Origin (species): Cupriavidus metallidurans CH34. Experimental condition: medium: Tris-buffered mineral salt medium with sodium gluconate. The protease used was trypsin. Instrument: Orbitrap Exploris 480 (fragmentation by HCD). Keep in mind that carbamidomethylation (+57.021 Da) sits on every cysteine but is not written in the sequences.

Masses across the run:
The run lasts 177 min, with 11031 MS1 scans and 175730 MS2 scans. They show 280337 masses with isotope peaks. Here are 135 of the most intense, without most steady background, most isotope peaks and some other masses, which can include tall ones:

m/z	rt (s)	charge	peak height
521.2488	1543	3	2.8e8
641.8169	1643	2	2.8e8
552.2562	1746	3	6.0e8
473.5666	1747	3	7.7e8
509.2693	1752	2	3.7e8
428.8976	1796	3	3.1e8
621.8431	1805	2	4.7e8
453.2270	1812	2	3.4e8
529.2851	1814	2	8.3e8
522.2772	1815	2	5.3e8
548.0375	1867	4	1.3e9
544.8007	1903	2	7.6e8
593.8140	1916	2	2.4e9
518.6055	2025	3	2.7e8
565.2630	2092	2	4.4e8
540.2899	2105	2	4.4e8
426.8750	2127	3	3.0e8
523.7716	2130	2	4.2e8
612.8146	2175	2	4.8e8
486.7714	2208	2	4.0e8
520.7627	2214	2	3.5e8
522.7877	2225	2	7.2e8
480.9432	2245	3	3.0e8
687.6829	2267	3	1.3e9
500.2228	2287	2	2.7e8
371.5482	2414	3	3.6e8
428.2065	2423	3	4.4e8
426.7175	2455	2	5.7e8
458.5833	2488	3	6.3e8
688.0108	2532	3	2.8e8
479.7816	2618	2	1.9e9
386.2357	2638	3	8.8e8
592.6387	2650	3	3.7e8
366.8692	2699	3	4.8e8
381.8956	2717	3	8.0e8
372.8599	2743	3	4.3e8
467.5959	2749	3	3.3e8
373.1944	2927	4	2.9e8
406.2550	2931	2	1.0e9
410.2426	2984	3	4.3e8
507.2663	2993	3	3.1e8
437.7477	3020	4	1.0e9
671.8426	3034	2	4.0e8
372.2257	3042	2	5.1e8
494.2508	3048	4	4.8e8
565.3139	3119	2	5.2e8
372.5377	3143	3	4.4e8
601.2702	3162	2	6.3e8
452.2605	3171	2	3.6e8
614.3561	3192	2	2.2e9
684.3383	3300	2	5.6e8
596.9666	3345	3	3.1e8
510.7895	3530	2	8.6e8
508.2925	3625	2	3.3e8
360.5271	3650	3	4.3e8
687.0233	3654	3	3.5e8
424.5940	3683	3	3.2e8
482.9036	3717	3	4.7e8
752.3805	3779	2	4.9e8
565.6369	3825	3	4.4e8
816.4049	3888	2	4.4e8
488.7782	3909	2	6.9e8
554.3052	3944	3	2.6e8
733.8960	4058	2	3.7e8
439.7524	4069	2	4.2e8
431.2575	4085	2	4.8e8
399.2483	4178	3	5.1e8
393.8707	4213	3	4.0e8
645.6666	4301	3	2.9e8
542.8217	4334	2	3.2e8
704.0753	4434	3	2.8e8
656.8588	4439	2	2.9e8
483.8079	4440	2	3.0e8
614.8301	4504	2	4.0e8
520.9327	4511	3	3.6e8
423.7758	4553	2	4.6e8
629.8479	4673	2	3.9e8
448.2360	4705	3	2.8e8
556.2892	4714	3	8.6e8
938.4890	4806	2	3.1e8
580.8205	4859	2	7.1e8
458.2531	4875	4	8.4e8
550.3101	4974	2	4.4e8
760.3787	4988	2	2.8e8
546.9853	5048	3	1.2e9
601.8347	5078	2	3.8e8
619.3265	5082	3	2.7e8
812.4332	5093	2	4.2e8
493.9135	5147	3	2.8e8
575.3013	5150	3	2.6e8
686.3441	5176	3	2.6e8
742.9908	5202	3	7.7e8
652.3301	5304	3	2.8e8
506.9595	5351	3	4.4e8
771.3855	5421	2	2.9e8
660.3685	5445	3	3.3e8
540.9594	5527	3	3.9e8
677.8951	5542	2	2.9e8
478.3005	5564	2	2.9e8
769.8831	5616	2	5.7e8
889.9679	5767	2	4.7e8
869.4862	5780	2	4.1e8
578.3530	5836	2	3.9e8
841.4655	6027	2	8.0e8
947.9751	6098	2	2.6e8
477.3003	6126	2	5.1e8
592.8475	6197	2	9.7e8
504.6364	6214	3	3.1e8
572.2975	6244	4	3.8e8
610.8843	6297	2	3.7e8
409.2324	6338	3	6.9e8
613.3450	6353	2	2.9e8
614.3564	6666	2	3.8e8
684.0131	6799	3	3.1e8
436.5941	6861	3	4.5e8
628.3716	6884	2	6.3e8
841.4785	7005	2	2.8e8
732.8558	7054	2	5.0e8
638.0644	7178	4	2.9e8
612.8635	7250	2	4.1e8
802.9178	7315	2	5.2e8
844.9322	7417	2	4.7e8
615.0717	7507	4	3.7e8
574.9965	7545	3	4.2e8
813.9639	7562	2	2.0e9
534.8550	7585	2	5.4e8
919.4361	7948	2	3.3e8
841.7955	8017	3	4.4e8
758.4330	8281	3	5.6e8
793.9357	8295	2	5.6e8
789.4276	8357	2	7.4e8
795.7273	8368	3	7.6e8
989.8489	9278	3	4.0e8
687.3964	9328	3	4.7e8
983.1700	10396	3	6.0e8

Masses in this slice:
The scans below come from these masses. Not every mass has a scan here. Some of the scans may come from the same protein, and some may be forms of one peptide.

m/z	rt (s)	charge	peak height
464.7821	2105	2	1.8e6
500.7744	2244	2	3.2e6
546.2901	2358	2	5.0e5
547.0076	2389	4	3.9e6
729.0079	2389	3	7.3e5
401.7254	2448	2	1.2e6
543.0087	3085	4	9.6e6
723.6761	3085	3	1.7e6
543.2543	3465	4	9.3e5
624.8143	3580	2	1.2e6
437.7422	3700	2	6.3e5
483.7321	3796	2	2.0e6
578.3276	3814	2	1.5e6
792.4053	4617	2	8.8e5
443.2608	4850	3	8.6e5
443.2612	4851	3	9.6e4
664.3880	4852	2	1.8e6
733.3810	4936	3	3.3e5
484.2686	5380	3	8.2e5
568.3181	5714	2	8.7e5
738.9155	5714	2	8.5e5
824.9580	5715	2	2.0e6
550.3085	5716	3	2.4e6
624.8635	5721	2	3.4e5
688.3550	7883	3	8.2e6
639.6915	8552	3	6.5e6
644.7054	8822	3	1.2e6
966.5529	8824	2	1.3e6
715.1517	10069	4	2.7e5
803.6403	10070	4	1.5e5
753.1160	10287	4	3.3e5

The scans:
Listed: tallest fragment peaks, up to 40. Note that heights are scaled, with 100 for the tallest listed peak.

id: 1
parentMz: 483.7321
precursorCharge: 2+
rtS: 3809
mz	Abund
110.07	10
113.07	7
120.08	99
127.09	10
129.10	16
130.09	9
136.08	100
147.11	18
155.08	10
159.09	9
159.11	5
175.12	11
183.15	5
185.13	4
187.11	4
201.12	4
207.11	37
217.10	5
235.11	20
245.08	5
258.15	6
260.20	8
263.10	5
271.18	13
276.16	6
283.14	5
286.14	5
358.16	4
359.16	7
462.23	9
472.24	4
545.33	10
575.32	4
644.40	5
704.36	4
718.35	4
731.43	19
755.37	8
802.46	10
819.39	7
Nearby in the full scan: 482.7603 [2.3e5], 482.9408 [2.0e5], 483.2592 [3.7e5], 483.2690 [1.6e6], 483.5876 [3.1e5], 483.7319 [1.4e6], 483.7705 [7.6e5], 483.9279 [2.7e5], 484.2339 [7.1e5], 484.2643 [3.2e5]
Fragment matches: 147.11: y1 +K, 276.16: y2 +E, 462.23: y3 +W, 575.32: y4 +I, 704.36: y5 +E, 819.39: y6 +D, 263.10: b2 +FD, 129.10: y1-H2O, 130.09: y1-NH3, 258.15: y2-H2O, 235.11: a2, 358.16: internal DEI, 120.08: immonium F, 159.09: immonium W
Best hit: FDEIWEK
Confidence: 99%
Source protein: Ferritin-like domain-containing protein (Rmet_0077, Q1LSB3)
Looks chimeric with: YASVGDIIK/2 at m/z 483.27, with 260.20: y2, 545.33: y5, 644.40: y6, 731.43: y7, 802.46: y8

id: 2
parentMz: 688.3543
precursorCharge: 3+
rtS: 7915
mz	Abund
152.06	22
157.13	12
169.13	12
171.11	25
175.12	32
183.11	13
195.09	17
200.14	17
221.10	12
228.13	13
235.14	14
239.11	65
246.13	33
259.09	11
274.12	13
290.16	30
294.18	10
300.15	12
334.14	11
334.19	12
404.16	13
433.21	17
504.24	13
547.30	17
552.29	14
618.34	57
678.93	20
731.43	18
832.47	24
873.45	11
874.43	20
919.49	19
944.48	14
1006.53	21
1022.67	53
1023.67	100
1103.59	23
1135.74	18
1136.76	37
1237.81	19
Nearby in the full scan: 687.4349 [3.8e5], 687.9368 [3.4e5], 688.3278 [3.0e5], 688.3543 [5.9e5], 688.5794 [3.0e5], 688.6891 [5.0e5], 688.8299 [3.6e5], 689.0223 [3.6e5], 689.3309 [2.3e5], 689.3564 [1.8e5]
Fragment matches: 175.12: y1 +R, 547.30: y4 +CIV, 618.34: y5 +A, 731.43: y6 +I, 832.47: y7 +T, 919.49: y8 +S, 1006.53: y9 +S, 1103.59: y10 +P, 552.29: y10²⁺, 171.11: b2 +VA, 300.15: internal ALD, 334.14: internal DFA, 433.21: internal AVDF
Best hit: VAVDFALDEPSSTIACIVR
Confidence: 99%
Source protein: Cyclic pyranopterin monophosphate synthase (moaC, Q1LR54)

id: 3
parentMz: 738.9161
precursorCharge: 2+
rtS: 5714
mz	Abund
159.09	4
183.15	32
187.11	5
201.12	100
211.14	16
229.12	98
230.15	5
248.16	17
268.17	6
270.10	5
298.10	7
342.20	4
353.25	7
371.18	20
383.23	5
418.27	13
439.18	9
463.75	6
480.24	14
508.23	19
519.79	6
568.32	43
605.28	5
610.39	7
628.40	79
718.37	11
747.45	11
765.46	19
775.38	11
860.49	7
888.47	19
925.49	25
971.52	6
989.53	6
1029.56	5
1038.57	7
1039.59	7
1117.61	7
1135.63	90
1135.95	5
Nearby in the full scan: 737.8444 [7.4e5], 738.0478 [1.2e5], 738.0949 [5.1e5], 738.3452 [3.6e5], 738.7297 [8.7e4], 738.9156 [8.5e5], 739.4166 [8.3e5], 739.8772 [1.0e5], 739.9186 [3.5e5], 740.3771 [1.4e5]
Fragment matches: 248.16: y2 +TK, 418.27: y4 +GL, 628.40: y6 +PI, 765.46: y7 +H, 383.23: y7²⁺, 925.49: y8 +C, 1038.57: y9 +L, 519.79: y9²⁺, 1135.63: y10 +P, 568.32: y10²⁺, 229.12: b2 +DL, 342.20: b3 +I, 230.15: y2-H2O, 610.39: y6-H2O, 747.45: y7-H2O, 1117.61: y10-H2O, 201.12: a2, 183.15: internal IP-CO, 211.14: internal IP, 268.17: internal PIG, 270.10: internal CH-CO, 298.10: internal CH, 371.18: internal PLC, 508.23: internal PLCH, 605.28: internal PLCHP, 718.37: internal PLCHPI
Best hit: DLIPLCHPIGLTK
Confidence: 99%
Source protein: Cyclic pyranopterin monophosphate synthase (moaC, Q1LR54)

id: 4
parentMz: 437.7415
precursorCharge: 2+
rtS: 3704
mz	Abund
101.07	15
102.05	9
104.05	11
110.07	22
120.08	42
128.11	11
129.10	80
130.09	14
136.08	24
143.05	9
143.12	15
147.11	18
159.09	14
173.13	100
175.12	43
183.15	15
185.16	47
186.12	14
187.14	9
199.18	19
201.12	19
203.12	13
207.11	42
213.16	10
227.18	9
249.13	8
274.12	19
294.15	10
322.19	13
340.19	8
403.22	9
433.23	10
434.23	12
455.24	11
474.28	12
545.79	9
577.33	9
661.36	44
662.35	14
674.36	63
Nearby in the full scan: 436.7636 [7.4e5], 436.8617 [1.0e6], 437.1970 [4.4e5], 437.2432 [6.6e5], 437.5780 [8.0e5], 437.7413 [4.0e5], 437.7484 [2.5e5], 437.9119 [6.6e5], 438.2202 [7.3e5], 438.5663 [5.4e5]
Fragment matches: 175.12: y1 +R, 474.28: y3 +WL, 674.36: y5 +AE, 201.12: b2 +TV, 173.13: a2, 102.05: immonium E, 159.09: immonium W
Best hit: TVAEWLR
Confidence: 30%
Close rivals: something unlisted [70%]
Source protein: Gluconate 5-dehydrogenase (5-keto-D-gluconate 5-reductase) (Rmet_5878, Q1LAT9), if the peptide is right

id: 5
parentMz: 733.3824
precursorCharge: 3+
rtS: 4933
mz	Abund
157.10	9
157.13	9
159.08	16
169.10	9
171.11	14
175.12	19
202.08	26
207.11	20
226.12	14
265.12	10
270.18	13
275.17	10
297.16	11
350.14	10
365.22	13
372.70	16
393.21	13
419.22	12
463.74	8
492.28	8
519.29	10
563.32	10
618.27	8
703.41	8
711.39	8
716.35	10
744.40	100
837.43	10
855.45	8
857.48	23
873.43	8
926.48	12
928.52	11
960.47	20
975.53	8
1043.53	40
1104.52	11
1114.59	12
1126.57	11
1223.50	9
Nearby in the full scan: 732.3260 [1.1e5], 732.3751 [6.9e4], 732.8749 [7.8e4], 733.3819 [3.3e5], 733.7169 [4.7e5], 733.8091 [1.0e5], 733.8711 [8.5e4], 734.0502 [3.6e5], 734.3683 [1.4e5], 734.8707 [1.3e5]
Fragment matches: none
Best hit: no reliable match

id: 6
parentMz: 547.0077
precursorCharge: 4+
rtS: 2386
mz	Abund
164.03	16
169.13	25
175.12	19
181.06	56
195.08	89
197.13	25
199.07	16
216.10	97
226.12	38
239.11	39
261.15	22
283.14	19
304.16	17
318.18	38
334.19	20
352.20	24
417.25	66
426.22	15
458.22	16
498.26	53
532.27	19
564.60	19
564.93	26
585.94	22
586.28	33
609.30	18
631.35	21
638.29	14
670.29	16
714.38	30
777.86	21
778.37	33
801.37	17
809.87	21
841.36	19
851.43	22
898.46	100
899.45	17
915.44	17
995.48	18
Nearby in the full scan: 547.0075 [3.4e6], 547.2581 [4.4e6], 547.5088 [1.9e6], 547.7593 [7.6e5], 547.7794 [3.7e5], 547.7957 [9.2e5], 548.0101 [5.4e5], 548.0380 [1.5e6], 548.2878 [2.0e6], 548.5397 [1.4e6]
Fragment matches: 261.15: y2 +NK, 318.18: y3 +G, 417.25: y4 +V, 532.27: y5 +D, 631.35: y6 +V, 778.37: y7 +M(ox), 915.44: y8 +H, 458.22: y8²⁺, 586.28: y11²⁺ +GQA, 809.87: y15²⁺, 585.94: y16³⁺ +H, 216.10: b2 +SQ, 714.38: y7-CH4SO, 426.22: y8-CH4SO²⁺, 777.86: y15-CH4SO²⁺, 801.37: y15-NH3²⁺, 199.07: b2-NH3, 334.19: internal LTH-H2O, 352.20: internal LTH
Best hit: SQLTHFDNAGQAHM(ox)VDVGNK
Confidence: 99%
Source protein: Cyclic pyranopterin monophosphate synthase (moaC, Q1LR54)

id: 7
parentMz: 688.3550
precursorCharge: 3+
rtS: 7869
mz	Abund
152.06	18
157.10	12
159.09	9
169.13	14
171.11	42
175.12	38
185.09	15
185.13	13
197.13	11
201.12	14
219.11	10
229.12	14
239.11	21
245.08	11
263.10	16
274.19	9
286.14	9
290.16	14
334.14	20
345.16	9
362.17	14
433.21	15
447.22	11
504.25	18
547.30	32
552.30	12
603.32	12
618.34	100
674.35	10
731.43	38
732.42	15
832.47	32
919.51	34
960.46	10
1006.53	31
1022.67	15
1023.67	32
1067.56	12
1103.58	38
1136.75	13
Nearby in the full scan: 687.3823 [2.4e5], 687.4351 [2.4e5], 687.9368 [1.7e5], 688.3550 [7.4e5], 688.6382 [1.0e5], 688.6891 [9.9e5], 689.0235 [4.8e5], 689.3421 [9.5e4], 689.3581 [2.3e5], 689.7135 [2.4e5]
The same precursor as scan 2. Recurring here: scan 2's y4, y5, y6, y7, y8, y9, y10 and y10²⁺.
Fragment matches: 175.12: y1 +R, 274.19: y2 +V, 547.30: y4 +CI, 618.34: y5 +A, 731.43: y6 +I, 832.47: y7 +T, 919.51: y8 +S, 1006.53: y9 +S, 1103.58: y10 +P, 552.30: y10²⁺, 171.11: b2 +VA, 603.32: b6, 960.46: b9 +LDE, 157.10: internal PS-CO, 185.09: internal PS, 185.13: internal AL, 201.12: internal LD-CO, 219.11: internal FA, 229.12: internal LD, 245.08: internal DE, 263.10: internal DF, 286.14: internal AVD, 334.14: internal DFA, 345.16: internal IAC, 362.17: internal VDF, 433.21: internal AVDF, 447.22: internal DFAL
Best hit: VAVDFALDEPSSTIACIVR
Confidence: 99%
Source protein: Cyclic pyranopterin monophosphate synthase (moaC, Q1LR54)

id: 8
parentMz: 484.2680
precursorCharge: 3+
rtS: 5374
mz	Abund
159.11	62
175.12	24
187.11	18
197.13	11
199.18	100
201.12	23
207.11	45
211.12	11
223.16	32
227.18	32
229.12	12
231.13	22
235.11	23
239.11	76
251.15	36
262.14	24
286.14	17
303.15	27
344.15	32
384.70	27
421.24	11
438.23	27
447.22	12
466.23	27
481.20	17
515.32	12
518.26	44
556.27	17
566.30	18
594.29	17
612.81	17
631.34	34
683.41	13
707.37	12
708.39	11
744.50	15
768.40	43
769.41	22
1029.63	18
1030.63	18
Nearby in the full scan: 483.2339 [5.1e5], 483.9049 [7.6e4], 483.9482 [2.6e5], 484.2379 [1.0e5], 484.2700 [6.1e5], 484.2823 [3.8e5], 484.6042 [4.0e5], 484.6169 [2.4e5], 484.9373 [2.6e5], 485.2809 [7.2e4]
Fragment matches: 262.14: y2 +DK, 447.22: y4 +GQ, 518.26: y5 +A, 631.34: y6 +L, 768.40: y7 +H, 384.70: y7²⁺, 556.27: y10²⁺ +DDI, 612.81: y11²⁺ +L, 227.18: b2 +LL, 683.41: b6, 199.18: a2, 344.15: internal LDD, 481.20: internal DDIH
Best hit: LLLDDIHLAGQDK
Confidence: 99%
Source protein: Hydrolase (ymdC, Q1LMD6)

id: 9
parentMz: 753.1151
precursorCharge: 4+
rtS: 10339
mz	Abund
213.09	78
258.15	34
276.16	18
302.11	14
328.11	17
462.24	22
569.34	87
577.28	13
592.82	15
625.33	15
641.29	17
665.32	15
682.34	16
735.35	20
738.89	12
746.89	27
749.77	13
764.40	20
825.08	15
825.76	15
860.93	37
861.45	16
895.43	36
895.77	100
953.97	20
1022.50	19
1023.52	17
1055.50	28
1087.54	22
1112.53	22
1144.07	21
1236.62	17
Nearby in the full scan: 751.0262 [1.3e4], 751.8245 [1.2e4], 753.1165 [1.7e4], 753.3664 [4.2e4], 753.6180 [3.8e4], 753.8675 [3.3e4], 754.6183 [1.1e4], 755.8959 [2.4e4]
Fragment matches: 276.16: y2 +EK, 462.24: y3 +W, 746.89: y11²⁺, 860.93: y13²⁺ +LD, 953.97: y14²⁺ +W, 1236.62: y18²⁺, 895.43: y20³⁺ +PD, 1022.50: b16²⁺, 258.15: y2-H2O, 1087.54: b17-NH3²⁺, 328.11: internal DPD, 641.29: internal PDWLE, 895.77: y20³⁺ 13C
Best hit: LPDPDWLEHWLDEQIRFDEIWEK
Confidence: 90%
Source protein: Ferritin-like domain-containing protein (Rmet_0077, Q1LSB3)

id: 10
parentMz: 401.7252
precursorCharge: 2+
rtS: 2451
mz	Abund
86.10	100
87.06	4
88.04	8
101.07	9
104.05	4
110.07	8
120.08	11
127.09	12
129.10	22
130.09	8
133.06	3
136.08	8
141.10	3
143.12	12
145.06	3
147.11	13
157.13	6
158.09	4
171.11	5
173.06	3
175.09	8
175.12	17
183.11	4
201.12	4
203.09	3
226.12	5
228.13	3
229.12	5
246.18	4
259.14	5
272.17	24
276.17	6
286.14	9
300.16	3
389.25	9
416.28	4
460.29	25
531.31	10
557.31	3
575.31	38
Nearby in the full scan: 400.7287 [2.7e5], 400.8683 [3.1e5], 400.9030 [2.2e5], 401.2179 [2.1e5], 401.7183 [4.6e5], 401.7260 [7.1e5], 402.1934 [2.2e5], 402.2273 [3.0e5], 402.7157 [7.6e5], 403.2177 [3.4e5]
Fragment matches: 175.12: y1 +R, 276.17: y2 +T, 389.25: y3 +L, 460.29: y4 +A, 575.31: y5 +D, 228.13: b3 +GGL, 158.09: y1-NH3, 259.14: y2-NH3, 557.31: y5-H2O, 87.06: a2, 143.12: internal GL-CO, 171.11: internal GL, 201.12: internal LD-CO, 229.12: internal LD, 286.14: internal GLD, 300.16: internal LDA, 86.10: immonium L/I, 88.04: immonium D
Best hit: GGLDALTR
Confidence: 90%
Source protein: Gluconate 5-dehydrogenase (5-keto-D-gluconate 5-reductase) (Rmet_5878, Q1LAT9)

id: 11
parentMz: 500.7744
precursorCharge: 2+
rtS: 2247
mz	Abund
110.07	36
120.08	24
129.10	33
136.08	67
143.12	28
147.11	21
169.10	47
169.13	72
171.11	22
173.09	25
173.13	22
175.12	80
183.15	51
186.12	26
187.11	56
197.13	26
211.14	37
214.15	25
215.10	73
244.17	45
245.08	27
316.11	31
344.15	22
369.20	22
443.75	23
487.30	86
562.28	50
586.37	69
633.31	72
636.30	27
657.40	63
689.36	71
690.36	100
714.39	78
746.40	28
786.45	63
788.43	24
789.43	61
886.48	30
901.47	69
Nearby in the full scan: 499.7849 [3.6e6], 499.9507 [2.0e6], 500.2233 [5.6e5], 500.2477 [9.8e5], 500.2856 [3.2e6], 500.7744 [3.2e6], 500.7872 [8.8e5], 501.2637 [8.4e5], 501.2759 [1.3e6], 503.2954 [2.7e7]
Fragment matches: 175.12: y1 +R, 487.30: y4 +AQL, 586.37: y5 +V, 657.40: y6 +A, 786.45: y7 +E, 901.47: y8 +D, 215.10: b2 +VD, 344.15: b3 +E, 187.11: a2, 316.11: internal DEA
Best hit: VDEAVAQLR
Confidence: 99%
Source protein: Gluconate 5-dehydrogenase (5-keto-D-gluconate 5-reductase) (Rmet_5878, Q1LAT9)

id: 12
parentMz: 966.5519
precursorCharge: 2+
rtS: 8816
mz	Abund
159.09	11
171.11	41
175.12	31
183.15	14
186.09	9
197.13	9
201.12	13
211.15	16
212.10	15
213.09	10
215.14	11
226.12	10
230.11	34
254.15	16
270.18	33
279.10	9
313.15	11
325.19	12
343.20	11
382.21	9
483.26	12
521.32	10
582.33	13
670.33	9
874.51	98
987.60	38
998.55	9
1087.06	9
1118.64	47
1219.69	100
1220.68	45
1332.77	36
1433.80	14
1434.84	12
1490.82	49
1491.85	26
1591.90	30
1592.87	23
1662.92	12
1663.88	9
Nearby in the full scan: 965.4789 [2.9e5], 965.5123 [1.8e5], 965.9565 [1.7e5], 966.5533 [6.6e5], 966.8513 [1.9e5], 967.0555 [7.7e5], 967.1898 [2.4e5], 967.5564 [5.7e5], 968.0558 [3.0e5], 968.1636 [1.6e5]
Fragment matches: 175.12: y1 +R, 874.51: y8, 987.60: y9 +L, 1118.64: y10 +M, 1219.69: y11 +T, 1332.77: y12 +I, 1433.80: y13 +T, 1490.82: y14 +G, 1591.90: y15 +T, 1662.92: y16 +A, 171.11: b2 +VA, 270.18: b3 +V, 582.33: b7-H2O, 183.15: internal LP-CO, 197.13: internal TI-H2O, 211.15: internal LP, 212.10: internal ATG-H2O, 215.14: internal TI, 230.11: internal ATG, 343.20: internal AVAT
Best hit: VAVATGTITMLPATFALVR
Confidence: 99%
Source protein: Cyclic pyranopterin monophosphate synthase (moaC, Q1LR54)

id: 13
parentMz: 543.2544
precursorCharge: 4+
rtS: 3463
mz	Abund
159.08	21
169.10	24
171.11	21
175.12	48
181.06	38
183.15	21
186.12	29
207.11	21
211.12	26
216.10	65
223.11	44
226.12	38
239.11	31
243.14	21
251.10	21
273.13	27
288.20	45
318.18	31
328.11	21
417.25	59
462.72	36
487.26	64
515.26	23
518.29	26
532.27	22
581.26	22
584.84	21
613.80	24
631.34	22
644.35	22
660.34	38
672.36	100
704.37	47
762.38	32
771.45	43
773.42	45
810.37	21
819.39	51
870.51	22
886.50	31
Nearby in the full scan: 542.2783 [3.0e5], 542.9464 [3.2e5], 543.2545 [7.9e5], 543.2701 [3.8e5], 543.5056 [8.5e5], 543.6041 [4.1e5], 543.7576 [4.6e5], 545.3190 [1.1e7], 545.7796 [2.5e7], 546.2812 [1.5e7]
Relative to scan 6, this peptide measures about 15.01 Da lighter. The peaks in common include that scan's b2, y3, y4, y5 and y6.
Fragment matches: 318.18: y3 +GNK, 417.25: y4 +V, 532.27: y5 +D, 631.34: y6 +V, 762.38: y7 +M, 613.80: y12²⁺, 216.10: b2 +SQ
Best hit: SQLTHFDN(deam)AGQAHMVDVGNK
Confidence: 80%
Close rivals: something unlisted [20%]
Source protein: Cyclic pyranopterin monophosphate synthase (moaC, Q1LR54), if the peptide is right

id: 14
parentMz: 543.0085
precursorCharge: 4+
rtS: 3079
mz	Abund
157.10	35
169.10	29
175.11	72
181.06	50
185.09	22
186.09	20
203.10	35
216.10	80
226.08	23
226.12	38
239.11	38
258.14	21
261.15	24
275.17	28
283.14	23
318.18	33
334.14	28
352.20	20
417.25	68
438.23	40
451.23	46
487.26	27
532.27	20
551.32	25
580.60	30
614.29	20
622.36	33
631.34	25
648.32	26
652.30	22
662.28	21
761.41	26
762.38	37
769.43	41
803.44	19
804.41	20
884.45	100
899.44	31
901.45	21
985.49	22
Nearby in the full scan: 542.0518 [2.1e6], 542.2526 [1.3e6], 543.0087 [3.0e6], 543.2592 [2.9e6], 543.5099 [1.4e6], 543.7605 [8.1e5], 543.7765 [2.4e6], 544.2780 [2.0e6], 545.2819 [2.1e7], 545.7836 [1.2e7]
Relative to scan 6, the neutral mass is about 16.00 Da lighter. Shared peaks include scan 6's b2, y2, y3, y4, y5 and y6. Moved by the same mass, divided by the ion's charge: that scan's y7 to 762.38, y8 to 899.44, y16³⁺ to 580.60.
Fragment matches: 261.15: y2 +NK, 318.18: y3 +G, 417.25: y4 +V, 532.27: y5 +D, 631.34: y6 +V, 762.38: y7 +M, 899.44: y8 +H, 580.60: y16³⁺, 216.10: b2 +SQ, 352.20: internal LTH
Best hit: SQLTHFDNAGQAHMVDVGNK
Confidence: 99%
Source protein: Cyclic pyranopterin monophosphate synthase (moaC, Q1LR54)

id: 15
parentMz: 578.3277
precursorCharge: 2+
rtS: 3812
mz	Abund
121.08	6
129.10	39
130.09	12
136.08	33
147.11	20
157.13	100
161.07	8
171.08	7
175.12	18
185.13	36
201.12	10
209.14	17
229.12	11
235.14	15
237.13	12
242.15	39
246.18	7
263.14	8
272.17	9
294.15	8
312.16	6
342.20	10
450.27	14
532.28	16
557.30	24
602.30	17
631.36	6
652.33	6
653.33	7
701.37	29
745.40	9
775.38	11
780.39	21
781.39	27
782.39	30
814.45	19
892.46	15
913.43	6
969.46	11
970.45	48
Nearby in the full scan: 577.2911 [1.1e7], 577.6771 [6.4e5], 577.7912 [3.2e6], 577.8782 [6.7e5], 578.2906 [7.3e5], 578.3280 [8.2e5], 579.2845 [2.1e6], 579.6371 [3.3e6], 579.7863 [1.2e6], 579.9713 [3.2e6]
Fragment matches: 175.12: y1 +R, 602.30: y6, 701.37: y7 +V, 814.45: y8 +L, 229.12: b2 +LD, 342.20: b3 +I, 201.12: a2
Best hit: LDILVNNAGAR
Confidence: 99%
Source protein: Gluconate 5-dehydrogenase (5-keto-D-gluconate 5-reductase) (Rmet_5878, Q1LAT9)
Looks chimeric with: ALGMGASDGFVK/2 at m/z 576.79, with 147.11: y1, 185.13: b2, 242.15: b3, 246.18: y2, 450.27: y4, 652.33: y6, 780.39: y8

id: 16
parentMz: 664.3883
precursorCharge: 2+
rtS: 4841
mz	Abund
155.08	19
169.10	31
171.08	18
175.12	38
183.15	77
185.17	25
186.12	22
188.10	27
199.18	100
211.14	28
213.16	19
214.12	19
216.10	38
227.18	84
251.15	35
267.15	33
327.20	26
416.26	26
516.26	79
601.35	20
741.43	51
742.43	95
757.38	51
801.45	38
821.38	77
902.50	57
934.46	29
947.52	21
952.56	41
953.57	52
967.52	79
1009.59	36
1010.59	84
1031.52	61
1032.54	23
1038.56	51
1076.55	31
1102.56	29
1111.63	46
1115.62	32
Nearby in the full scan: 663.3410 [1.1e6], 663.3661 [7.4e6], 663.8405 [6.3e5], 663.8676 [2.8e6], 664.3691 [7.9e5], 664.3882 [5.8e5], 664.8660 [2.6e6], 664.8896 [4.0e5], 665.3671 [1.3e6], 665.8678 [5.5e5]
Fragment matches: 175.12: y1 +R, 601.35: y6, 801.45: y8 +SI, 902.50: y9 +T, 1115.62: y11 +NV, 213.16: b2 +IV, 327.20: b3 +N, 185.17: a2
Best hit: IVNVTSIAGQVAR
Confidence: 90%
Source protein: Gluconate 5-dehydrogenase (5-keto-D-gluconate 5-reductase) (Rmet_5878, Q1LAT9)

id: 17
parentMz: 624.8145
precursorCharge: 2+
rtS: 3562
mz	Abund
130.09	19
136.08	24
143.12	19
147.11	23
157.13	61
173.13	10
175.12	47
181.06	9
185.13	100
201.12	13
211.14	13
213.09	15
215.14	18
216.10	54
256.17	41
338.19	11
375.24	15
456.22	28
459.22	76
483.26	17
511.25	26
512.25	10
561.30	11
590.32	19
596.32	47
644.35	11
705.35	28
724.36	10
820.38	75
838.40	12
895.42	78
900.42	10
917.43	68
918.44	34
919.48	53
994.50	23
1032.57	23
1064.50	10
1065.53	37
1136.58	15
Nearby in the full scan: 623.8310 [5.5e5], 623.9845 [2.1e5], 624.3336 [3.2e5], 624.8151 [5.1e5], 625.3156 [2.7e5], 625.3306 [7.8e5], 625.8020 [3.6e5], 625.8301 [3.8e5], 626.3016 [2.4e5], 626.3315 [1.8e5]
Fragment matches: 175.12: y1 +R, 590.32: y5, 705.35: y6 +D, 820.38: y7 +N(deam), 917.43: y8 +P, 459.22: y8²⁺, 1064.50: y9 +F, 185.13: b2 +AL, 157.13: a2, 173.13: internal TV-CO, 201.12: internal TV, 213.09: internal PN(deam), 216.10: internal QS
Best hit: ALFPN(deam)DTVQSR
Confidence: 99%
Source protein: Ferritin-like domain-containing protein (Rmet_0077, Q1LSB3)

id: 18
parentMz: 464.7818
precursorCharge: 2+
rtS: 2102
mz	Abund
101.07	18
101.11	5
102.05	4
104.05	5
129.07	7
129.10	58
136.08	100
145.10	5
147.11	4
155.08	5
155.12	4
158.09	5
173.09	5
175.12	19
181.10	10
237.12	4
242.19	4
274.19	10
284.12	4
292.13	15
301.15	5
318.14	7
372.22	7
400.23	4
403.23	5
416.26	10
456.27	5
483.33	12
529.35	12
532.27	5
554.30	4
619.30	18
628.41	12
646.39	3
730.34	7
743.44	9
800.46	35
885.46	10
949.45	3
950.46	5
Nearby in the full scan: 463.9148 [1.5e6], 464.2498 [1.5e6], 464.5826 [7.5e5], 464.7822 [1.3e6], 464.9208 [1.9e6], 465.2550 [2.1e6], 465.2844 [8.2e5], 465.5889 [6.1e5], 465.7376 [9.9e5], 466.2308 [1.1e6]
Fragment matches: 175.12: y1 +R, 416.26: y4 +GIA, 529.35: y5 +L, 628.41: y6 +V, 743.44: y7 +D, 372.22: y7²⁺, 800.46: y8 +G, 301.15: b3 +KGD, 158.09: y1-NH3, 284.12: b3-NH3, 101.11: a1, 456.27: precursor-NH3²⁺
Best hit: KGDVLGIAR
Confidence: 99%
Source protein: Cyclic pyranopterin monophosphate synthase (moaC, Q1LR54)
Looks chimeric with: KLVAAYQSEEVR/3 at m/z 464.92, with 242.19: b2, 274.19: y2, 403.23: y3, 483.33: b5, 532.27: y4, 619.30: y5, 646.39: b6

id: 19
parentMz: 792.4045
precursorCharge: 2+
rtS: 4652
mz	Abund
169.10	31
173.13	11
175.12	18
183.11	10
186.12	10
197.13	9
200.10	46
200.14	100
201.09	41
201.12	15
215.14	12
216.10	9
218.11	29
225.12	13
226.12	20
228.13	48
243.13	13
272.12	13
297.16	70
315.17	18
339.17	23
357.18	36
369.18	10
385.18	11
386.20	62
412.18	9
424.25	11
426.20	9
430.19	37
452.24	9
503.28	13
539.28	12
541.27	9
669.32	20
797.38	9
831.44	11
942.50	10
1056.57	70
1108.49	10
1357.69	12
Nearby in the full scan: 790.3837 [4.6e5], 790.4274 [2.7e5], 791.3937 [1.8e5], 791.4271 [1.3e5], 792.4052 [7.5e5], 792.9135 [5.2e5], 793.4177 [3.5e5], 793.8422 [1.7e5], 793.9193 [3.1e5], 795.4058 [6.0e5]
Fragment matches: 218.11: y2 +QA, 386.20: y4 +PA, 243.13: b2 +EL, 357.18: b3 +N, 942.50: b9, 200.10: y2-H2O, 201.09: y2-NH3, 272.12: y3-NH3, 369.18: y4-NH3, 225.12: b2-H2O, 339.17: b3-H2O, 539.28: b5-H2O, 215.14: a2, 297.16: internal AQP, 315.17: internal NIS
Best hit: ELNISLQSGGAQPAQA
Confidence: 90%
Source protein: Ferritin-like domain-containing protein (Rmet_0077, Q1LSB3)

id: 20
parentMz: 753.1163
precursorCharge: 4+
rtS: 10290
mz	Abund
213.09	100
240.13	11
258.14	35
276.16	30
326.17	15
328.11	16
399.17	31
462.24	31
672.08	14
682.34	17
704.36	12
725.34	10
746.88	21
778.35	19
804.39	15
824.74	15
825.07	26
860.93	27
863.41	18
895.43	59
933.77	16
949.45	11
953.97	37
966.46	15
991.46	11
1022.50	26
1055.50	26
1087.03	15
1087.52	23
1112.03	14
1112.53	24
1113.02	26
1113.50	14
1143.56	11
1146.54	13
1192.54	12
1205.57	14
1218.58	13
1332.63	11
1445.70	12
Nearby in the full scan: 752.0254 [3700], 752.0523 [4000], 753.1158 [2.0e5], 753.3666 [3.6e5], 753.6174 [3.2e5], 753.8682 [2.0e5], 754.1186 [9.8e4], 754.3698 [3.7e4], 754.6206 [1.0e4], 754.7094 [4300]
Same precursor as scan 9. Shared peaks include that scan's b16²⁺, y2, y3, y11²⁺, y13²⁺, y14²⁺ and y20³⁺.
Fragment matches: 276.16: y2 +EK, 462.24: y3 +W, 704.36: y5 +EI, 682.34: y10²⁺, 746.88: y11²⁺ +E, 804.39: y12²⁺ +D, 860.93: y13²⁺ +L, 953.97: y14²⁺ +W, 1087.03: y16²⁺ +EH, 1143.56: y17²⁺ +L, 824.74: y18³⁺ +W, 895.43: y20³⁺ +PD, 933.77: y21³⁺ +D, 326.17: b3 +LPD, 966.46: b8, 1022.50: b16²⁺, 258.14: y2-H2O, 949.45: y7-NH3, 1087.52: b17-NH3²⁺, 213.09: internal PD, 328.11: internal DPD, 399.17: internal PDW, 778.35: internal PDWLEH, 825.07: y18³⁺ 13C
Best hit: LPDPDWLEHWLDEQIRFDEIWEK
Confidence: 99%
Source protein: Ferritin-like domain-containing protein (Rmet_0077, Q1LSB3)

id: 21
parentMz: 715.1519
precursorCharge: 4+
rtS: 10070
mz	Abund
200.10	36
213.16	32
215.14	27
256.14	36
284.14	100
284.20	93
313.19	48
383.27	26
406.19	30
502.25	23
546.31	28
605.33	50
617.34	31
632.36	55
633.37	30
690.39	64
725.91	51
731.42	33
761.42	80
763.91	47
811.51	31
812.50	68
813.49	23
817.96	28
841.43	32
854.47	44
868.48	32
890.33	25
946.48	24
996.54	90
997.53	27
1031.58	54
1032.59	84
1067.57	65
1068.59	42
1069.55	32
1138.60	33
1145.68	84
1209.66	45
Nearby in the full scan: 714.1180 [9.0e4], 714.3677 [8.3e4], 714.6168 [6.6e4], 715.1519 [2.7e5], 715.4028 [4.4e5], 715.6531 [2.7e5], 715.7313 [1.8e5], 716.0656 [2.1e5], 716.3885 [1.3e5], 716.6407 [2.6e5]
Fragment matches: 406.19: y3 +CAR, 632.36: y5 +LI, 731.42: y6 +V, 868.48: y7 +H, 996.54: y9 +GA, 1067.57: y10 +A, 1209.66: y12 +AA, 605.33: y12²⁺, 690.39: y14²⁺ +GL, 725.91: y15²⁺ +A, 761.42: y16²⁺ +A, 817.96: y17²⁺ +I, 284.20: b3 +VAL, 383.27: b4 +V, 854.47: b10, 502.25: y4-NH3, 200.10: internal AQ, 213.16: internal LV, 313.19: internal QAI
Best hit: VALVTGGAQGLGQAIAAGLAAAGAHVLICAR
Confidence: 99%
Source protein: Gluconate 5-dehydrogenase (5-keto-D-gluconate 5-reductase) (Rmet_5878, Q1LAT9)

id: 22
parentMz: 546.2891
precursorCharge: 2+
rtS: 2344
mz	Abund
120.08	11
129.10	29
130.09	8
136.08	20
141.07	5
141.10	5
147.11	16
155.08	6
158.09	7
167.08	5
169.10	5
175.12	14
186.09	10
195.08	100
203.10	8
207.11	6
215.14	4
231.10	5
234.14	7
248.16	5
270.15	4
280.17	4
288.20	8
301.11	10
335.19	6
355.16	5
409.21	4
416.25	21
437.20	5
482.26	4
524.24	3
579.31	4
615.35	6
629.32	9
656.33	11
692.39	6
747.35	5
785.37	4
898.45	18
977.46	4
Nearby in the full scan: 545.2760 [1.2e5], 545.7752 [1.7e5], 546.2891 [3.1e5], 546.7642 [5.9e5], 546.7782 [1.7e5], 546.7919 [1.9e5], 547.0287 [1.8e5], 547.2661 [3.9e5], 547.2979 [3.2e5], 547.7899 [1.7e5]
Fragment matches: 147.11: y1 +K, 248.16: y2 +T, 416.25: y4 +PA, 579.31: y5 +Y, 692.39: y6 +L, 186.09: b2 +AN, 301.11: b3 +D, 129.10: y1-H2O, 130.09: y1-NH3, 158.09: a2, 136.08: immonium Y
Best hit: ANDVLYPATK
Confidence: 99%
Source protein: Gluconate 5-dehydrogenase (5-keto-D-gluconate 5-reductase) (Rmet_5878, Q1LAT9)

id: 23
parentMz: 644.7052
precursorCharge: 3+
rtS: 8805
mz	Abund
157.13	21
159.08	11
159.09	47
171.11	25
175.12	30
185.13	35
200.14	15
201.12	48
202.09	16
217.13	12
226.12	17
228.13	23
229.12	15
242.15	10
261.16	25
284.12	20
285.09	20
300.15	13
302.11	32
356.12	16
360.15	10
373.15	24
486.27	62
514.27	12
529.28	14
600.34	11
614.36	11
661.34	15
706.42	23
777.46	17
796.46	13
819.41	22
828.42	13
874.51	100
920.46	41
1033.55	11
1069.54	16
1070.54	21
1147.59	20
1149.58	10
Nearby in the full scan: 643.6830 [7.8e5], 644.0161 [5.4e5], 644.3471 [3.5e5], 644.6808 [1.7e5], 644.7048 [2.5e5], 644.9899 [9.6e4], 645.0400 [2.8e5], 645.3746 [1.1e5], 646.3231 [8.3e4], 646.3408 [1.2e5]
Same neutral mass as scan 12, in a different charge state and at about the same time. The peaks in common include scan 12's b2, y1 and y8.
Fragment matches: 175.12: y1 +R, 706.42: y6, 777.46: y7 +A, 874.51: y8 +P, 171.11: b2 +VA, 600.34: b7, 242.15: internal AVA
Best hit: VAVATGTITMLPATFALVR
Confidence: 90%
Source protein: Cyclic pyranopterin monophosphate synthase (moaC, Q1LR54)

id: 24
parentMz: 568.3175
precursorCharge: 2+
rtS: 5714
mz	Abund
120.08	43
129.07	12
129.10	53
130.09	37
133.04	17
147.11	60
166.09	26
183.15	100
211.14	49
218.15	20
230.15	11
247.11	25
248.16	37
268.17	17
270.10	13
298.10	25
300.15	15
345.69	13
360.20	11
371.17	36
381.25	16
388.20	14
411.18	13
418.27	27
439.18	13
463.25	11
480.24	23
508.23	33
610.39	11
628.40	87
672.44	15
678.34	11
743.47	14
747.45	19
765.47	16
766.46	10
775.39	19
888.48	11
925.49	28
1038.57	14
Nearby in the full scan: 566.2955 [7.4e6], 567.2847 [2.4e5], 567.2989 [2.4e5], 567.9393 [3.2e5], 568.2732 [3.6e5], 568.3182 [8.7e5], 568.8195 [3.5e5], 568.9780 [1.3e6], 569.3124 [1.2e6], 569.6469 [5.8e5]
Compared with scan 3, the neutral mass is about 341.20 Da lighter. The two peak together, so the shorter may have broken off the longer in the ion source. Recurring here: scan 3's y2, y4, y6, y8 and y9.
Fragment matches: 147.11: y1 +K, 248.16: y2 +T, 418.27: y4 +GL, 628.40: y6 +PI, 925.49: y8 +CH, 463.25: y8²⁺, 1038.57: y9 +L, 211.14: b2 +PL, 371.17: b3 +C, 508.23: b4 +H, 775.39: b7 +PIG, 388.20: b7²⁺, 888.48: b8 +L, 129.10: y1-H2O, 130.09: y1-NH3, 230.15: y2-H2O, 610.39: y6-H2O, 747.45: y7-H2O, 183.15: a2, 480.24: a4, 268.17: internal PIG, 270.10: internal CH-CO, 298.10: internal CH, 381.25: internal PIGL, 411.18: internal LCH, 133.04: immonium C(cam)
Best hit: PLCHPIGLTK
Confidence: 99%
Source protein: Cyclic pyranopterin monophosphate synthase (moaC, Q1LR54)

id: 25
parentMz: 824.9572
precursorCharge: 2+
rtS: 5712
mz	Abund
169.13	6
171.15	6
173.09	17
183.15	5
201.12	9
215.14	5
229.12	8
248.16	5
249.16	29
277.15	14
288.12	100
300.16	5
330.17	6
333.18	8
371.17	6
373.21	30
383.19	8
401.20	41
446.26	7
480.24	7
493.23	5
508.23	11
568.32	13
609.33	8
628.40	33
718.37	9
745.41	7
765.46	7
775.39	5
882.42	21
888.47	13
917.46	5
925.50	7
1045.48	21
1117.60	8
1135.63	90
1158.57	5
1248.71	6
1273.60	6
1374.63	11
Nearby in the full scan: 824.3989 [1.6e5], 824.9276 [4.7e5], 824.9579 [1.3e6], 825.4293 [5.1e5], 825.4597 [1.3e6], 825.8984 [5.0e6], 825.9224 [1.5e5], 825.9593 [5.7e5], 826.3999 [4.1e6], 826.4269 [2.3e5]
Against scan 3, this peptide measures about 172.08 Da heavier. The two peak together, so the shorter may have broken off the longer in the ion source. Recurring here: that scan's y2, y6, y7, y10 and y10²⁺. Moved by the same mass: that scan's b2 to 401.20 (b4 here).
Fragment matches: 248.16: y2 +TK, 628.40: y6, 765.46: y7 +H, 1135.63: y10 +PLC, 568.32: y10²⁺, 1248.71: y11 +I, 173.09: b2 +TA, 288.12: b3 +D, 401.20: b4 +L, 383.19: b4-H2O, 373.21: a4, 201.12: internal DL-CO, 215.14: internal LT, 229.12: internal DL, 300.16: internal ADL, 371.17: internal PLC, 508.23: internal PLCH, 718.37: internal PLCHPI
Best hit: TADLIPLCHPIGLTK
Confidence: 99%
Source protein: Cyclic pyranopterin monophosphate synthase (moaC, Q1LR54)
Looks chimeric with: YLTDLYGTDYLGEK/2 at m/z 825.90, with 277.15: b2, 333.18: y3, 446.26: y4, 493.23: b4, 609.33: y5, 882.42: y8, 1045.48: y9, 1158.57: y10, 1273.60: y11, 1374.63: y12

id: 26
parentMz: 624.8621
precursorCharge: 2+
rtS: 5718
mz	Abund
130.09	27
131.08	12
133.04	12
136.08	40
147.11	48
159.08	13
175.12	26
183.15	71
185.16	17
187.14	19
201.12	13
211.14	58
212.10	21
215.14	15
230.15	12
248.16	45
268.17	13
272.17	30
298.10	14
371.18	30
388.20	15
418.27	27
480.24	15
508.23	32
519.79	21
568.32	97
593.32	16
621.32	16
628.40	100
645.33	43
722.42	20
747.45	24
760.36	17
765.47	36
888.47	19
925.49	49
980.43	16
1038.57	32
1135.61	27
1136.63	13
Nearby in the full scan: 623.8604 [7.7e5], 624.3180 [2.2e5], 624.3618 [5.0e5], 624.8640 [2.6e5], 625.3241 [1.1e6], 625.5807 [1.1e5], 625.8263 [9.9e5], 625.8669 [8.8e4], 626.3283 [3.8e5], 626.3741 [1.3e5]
Relative to scan 24, this peptide measures about 113.09 Da heavier. Shared peaks include scan 24's y1, y2, y4, y6, y8 and y9. Moved by the same mass, divided by the ion's charge: scan 24's b4 to 621.32 (b5 here), b7 to 888.47 (b8 here), y8²⁺ to 519.79 (y9²⁺ here).
Fragment matches: 147.11: y1 +K, 248.16: y2 +T, 418.27: y4 +GL, 628.40: y6 +PI, 765.47: y7 +H, 925.49: y8 +C, 1038.57: y9 +L, 519.79: y9²⁺, 568.32: y10²⁺ +P, 211.14: b2 +IP, 621.32: b5 +LCH, 888.47: b8 +PIG, 130.09: y1-NH3, 230.15: y2-H2O, 747.45: y7-H2O, 183.15: a2, 593.32: a5, 187.14: internal LT-CO, 215.14: internal LT, 268.17: internal PIG, 298.10: internal CH, 371.18: internal PLC, 508.23: internal PLCH, 133.04: immonium C(cam)
Best hit: IPLCHPIGLTK
Confidence: 99%
Source protein: Cyclic pyranopterin monophosphate synthase (moaC, Q1LR54)

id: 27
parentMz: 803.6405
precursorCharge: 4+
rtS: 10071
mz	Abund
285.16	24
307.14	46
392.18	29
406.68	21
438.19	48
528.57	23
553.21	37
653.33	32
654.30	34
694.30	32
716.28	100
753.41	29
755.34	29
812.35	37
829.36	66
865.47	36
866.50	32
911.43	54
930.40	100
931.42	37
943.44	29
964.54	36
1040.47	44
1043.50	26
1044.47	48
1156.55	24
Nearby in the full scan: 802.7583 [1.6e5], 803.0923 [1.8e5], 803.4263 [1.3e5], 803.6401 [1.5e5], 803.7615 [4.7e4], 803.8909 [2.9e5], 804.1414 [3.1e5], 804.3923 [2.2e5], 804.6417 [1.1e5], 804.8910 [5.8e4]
Fragment matches: 307.14: y2 +CK, 438.19: y3 +M, 553.21: y4 +D, 716.28: y5 +Y, 829.36: y6 +I, 930.40: y7 +T, 1043.50: y8 +L, 755.34: b7, 812.35: b8 +G, 406.68: b8²⁺, 911.43: b9 +V, 1040.47: b10 +E, 694.30: b13²⁺ +M(ox)EA, 943.44: b18²⁺, 285.16: internal GVQ, 392.18: internal IYD
Best hit: TETHGQTGVEM(ox)EALTGVQVALLTIYDMCK
Confidence: 90%
Source protein: Cyclic pyranopterin monophosphate synthase (moaC, Q1LR54)

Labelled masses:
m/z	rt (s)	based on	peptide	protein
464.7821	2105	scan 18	KGDVLGIAR	moaC
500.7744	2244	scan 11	VDEAVAQLR	Gluconate 5-dehydrogenase (5-keto-D-gluconate 5-reductase) (Q1LAT9)
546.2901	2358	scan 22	ANDVLYPATK	Gluconate 5-dehydrogenase (5-keto-D-gluconate 5-reductase) (Q1LAT9)
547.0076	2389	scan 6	SQLTHFDNAGQAHM(ox)VDVGNK	moaC
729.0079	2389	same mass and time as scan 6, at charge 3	SQLTHFDNAGQAHM(ox)VDVGNK	moaC
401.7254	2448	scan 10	GGLDALTR	Gluconate 5-dehydrogenase (5-keto-D-gluconate 5-reductase) (Q1LAT9)
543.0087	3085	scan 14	SQLTHFDNAGQAHMVDVGNK	moaC
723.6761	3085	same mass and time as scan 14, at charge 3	SQLTHFDNAGQAHMVDVGNK	moaC
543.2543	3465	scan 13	SQLTHFDN(deam)AGQAHMVDVGNK (uncertain)	moaC, if the peptide is right
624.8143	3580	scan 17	ALFPN(deam)DTVQSR	Ferritin-like domain-containing protein (Q1LSB3)
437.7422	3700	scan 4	TVAEWLR (only a guess)	Gluconate 5-dehydrogenase (5-keto-D-gluconate 5-reductase) (Q1LAT9), if the peptide is right
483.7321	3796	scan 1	FDEIWEK	Ferritin-like domain-containing protein (Q1LSB3)
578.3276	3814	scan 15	LDILVNNAGAR	Gluconate 5-dehydrogenase (5-keto-D-gluconate 5-reductase) (Q1LAT9)
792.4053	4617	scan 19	ELNISLQSGGAQPAQA	Ferritin-like domain-containing protein (Q1LSB3)
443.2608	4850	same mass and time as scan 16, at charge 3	IVNVTSIAGQVAR	Gluconate 5-dehydrogenase (5-keto-D-gluconate 5-reductase) (Q1LAT9)
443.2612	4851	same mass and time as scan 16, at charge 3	IVNVTSIAGQVAR	Gluconate 5-dehydrogenase (5-keto-D-gluconate 5-reductase) (Q1LAT9)
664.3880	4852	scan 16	IVNVTSIAGQVAR	Gluconate 5-dehydrogenase (5-keto-D-gluconate 5-reductase) (Q1LAT9)
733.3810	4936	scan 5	no label	-
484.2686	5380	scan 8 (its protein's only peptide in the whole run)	LLLDDIHLAGQDK	ymdC (rests on one peptide)
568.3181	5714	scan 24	PLCHPIGLTK	moaC
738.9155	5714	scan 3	DLIPLCHPIGLTK	moaC
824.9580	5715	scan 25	TADLIPLCHPIGLTK	moaC
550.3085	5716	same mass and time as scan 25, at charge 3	TADLIPLCHPIGLTK	moaC
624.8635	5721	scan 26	IPLCHPIGLTK	moaC
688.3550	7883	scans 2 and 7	VAVDFALDEPSSTIACIVR	moaC
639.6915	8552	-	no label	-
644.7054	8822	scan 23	VAVATGTITMLPATFALVR	moaC
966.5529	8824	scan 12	VAVATGTITMLPATFALVR	moaC
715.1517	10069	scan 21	VALVTGGAQGLGQAIAAGLAAAGAHVLICAR	Gluconate 5-dehydrogenase (5-keto-D-gluconate 5-reductase) (Q1LAT9)
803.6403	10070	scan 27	TETHGQTGVEM(ox)EALTGVQVALLTIYDMCK	moaC
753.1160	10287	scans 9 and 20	LPDPDWLEHWLDEQIRFDEIWEK	Ferritin-like domain-containing protein (Q1LSB3)

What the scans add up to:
- Scans 1, 9, 17, 19 and 20: 4 peptides of Ferritin-like domain-containing protein (Rmet_0077, Q1LSB3). These scans cover residues 208-241 and 271-286 of its 286 residues.
- Scans 2, 3, 6, 7, 12, 14, 18, 23, 24, 25, 26 and 27: 9 peptides of Cyclic pyranopterin monophosphate synthase (moaC, Q1LR54). These scans cover residues 2-21, 27-45, 51-59 and 69-131 of its 159 residues. Scan 13 may belong here too.
- Scans 10, 11, 15, 16, 21 and 22: 6 peptides of Gluconate 5-dehydrogenase (5-keto-D-gluconate 5-reductase) (Rmet_5878, Q1LAT9). These scans cover residues 16-46, 51-59, 92-102 and 145-175 of its 259 residues. Scan 4 may belong here too.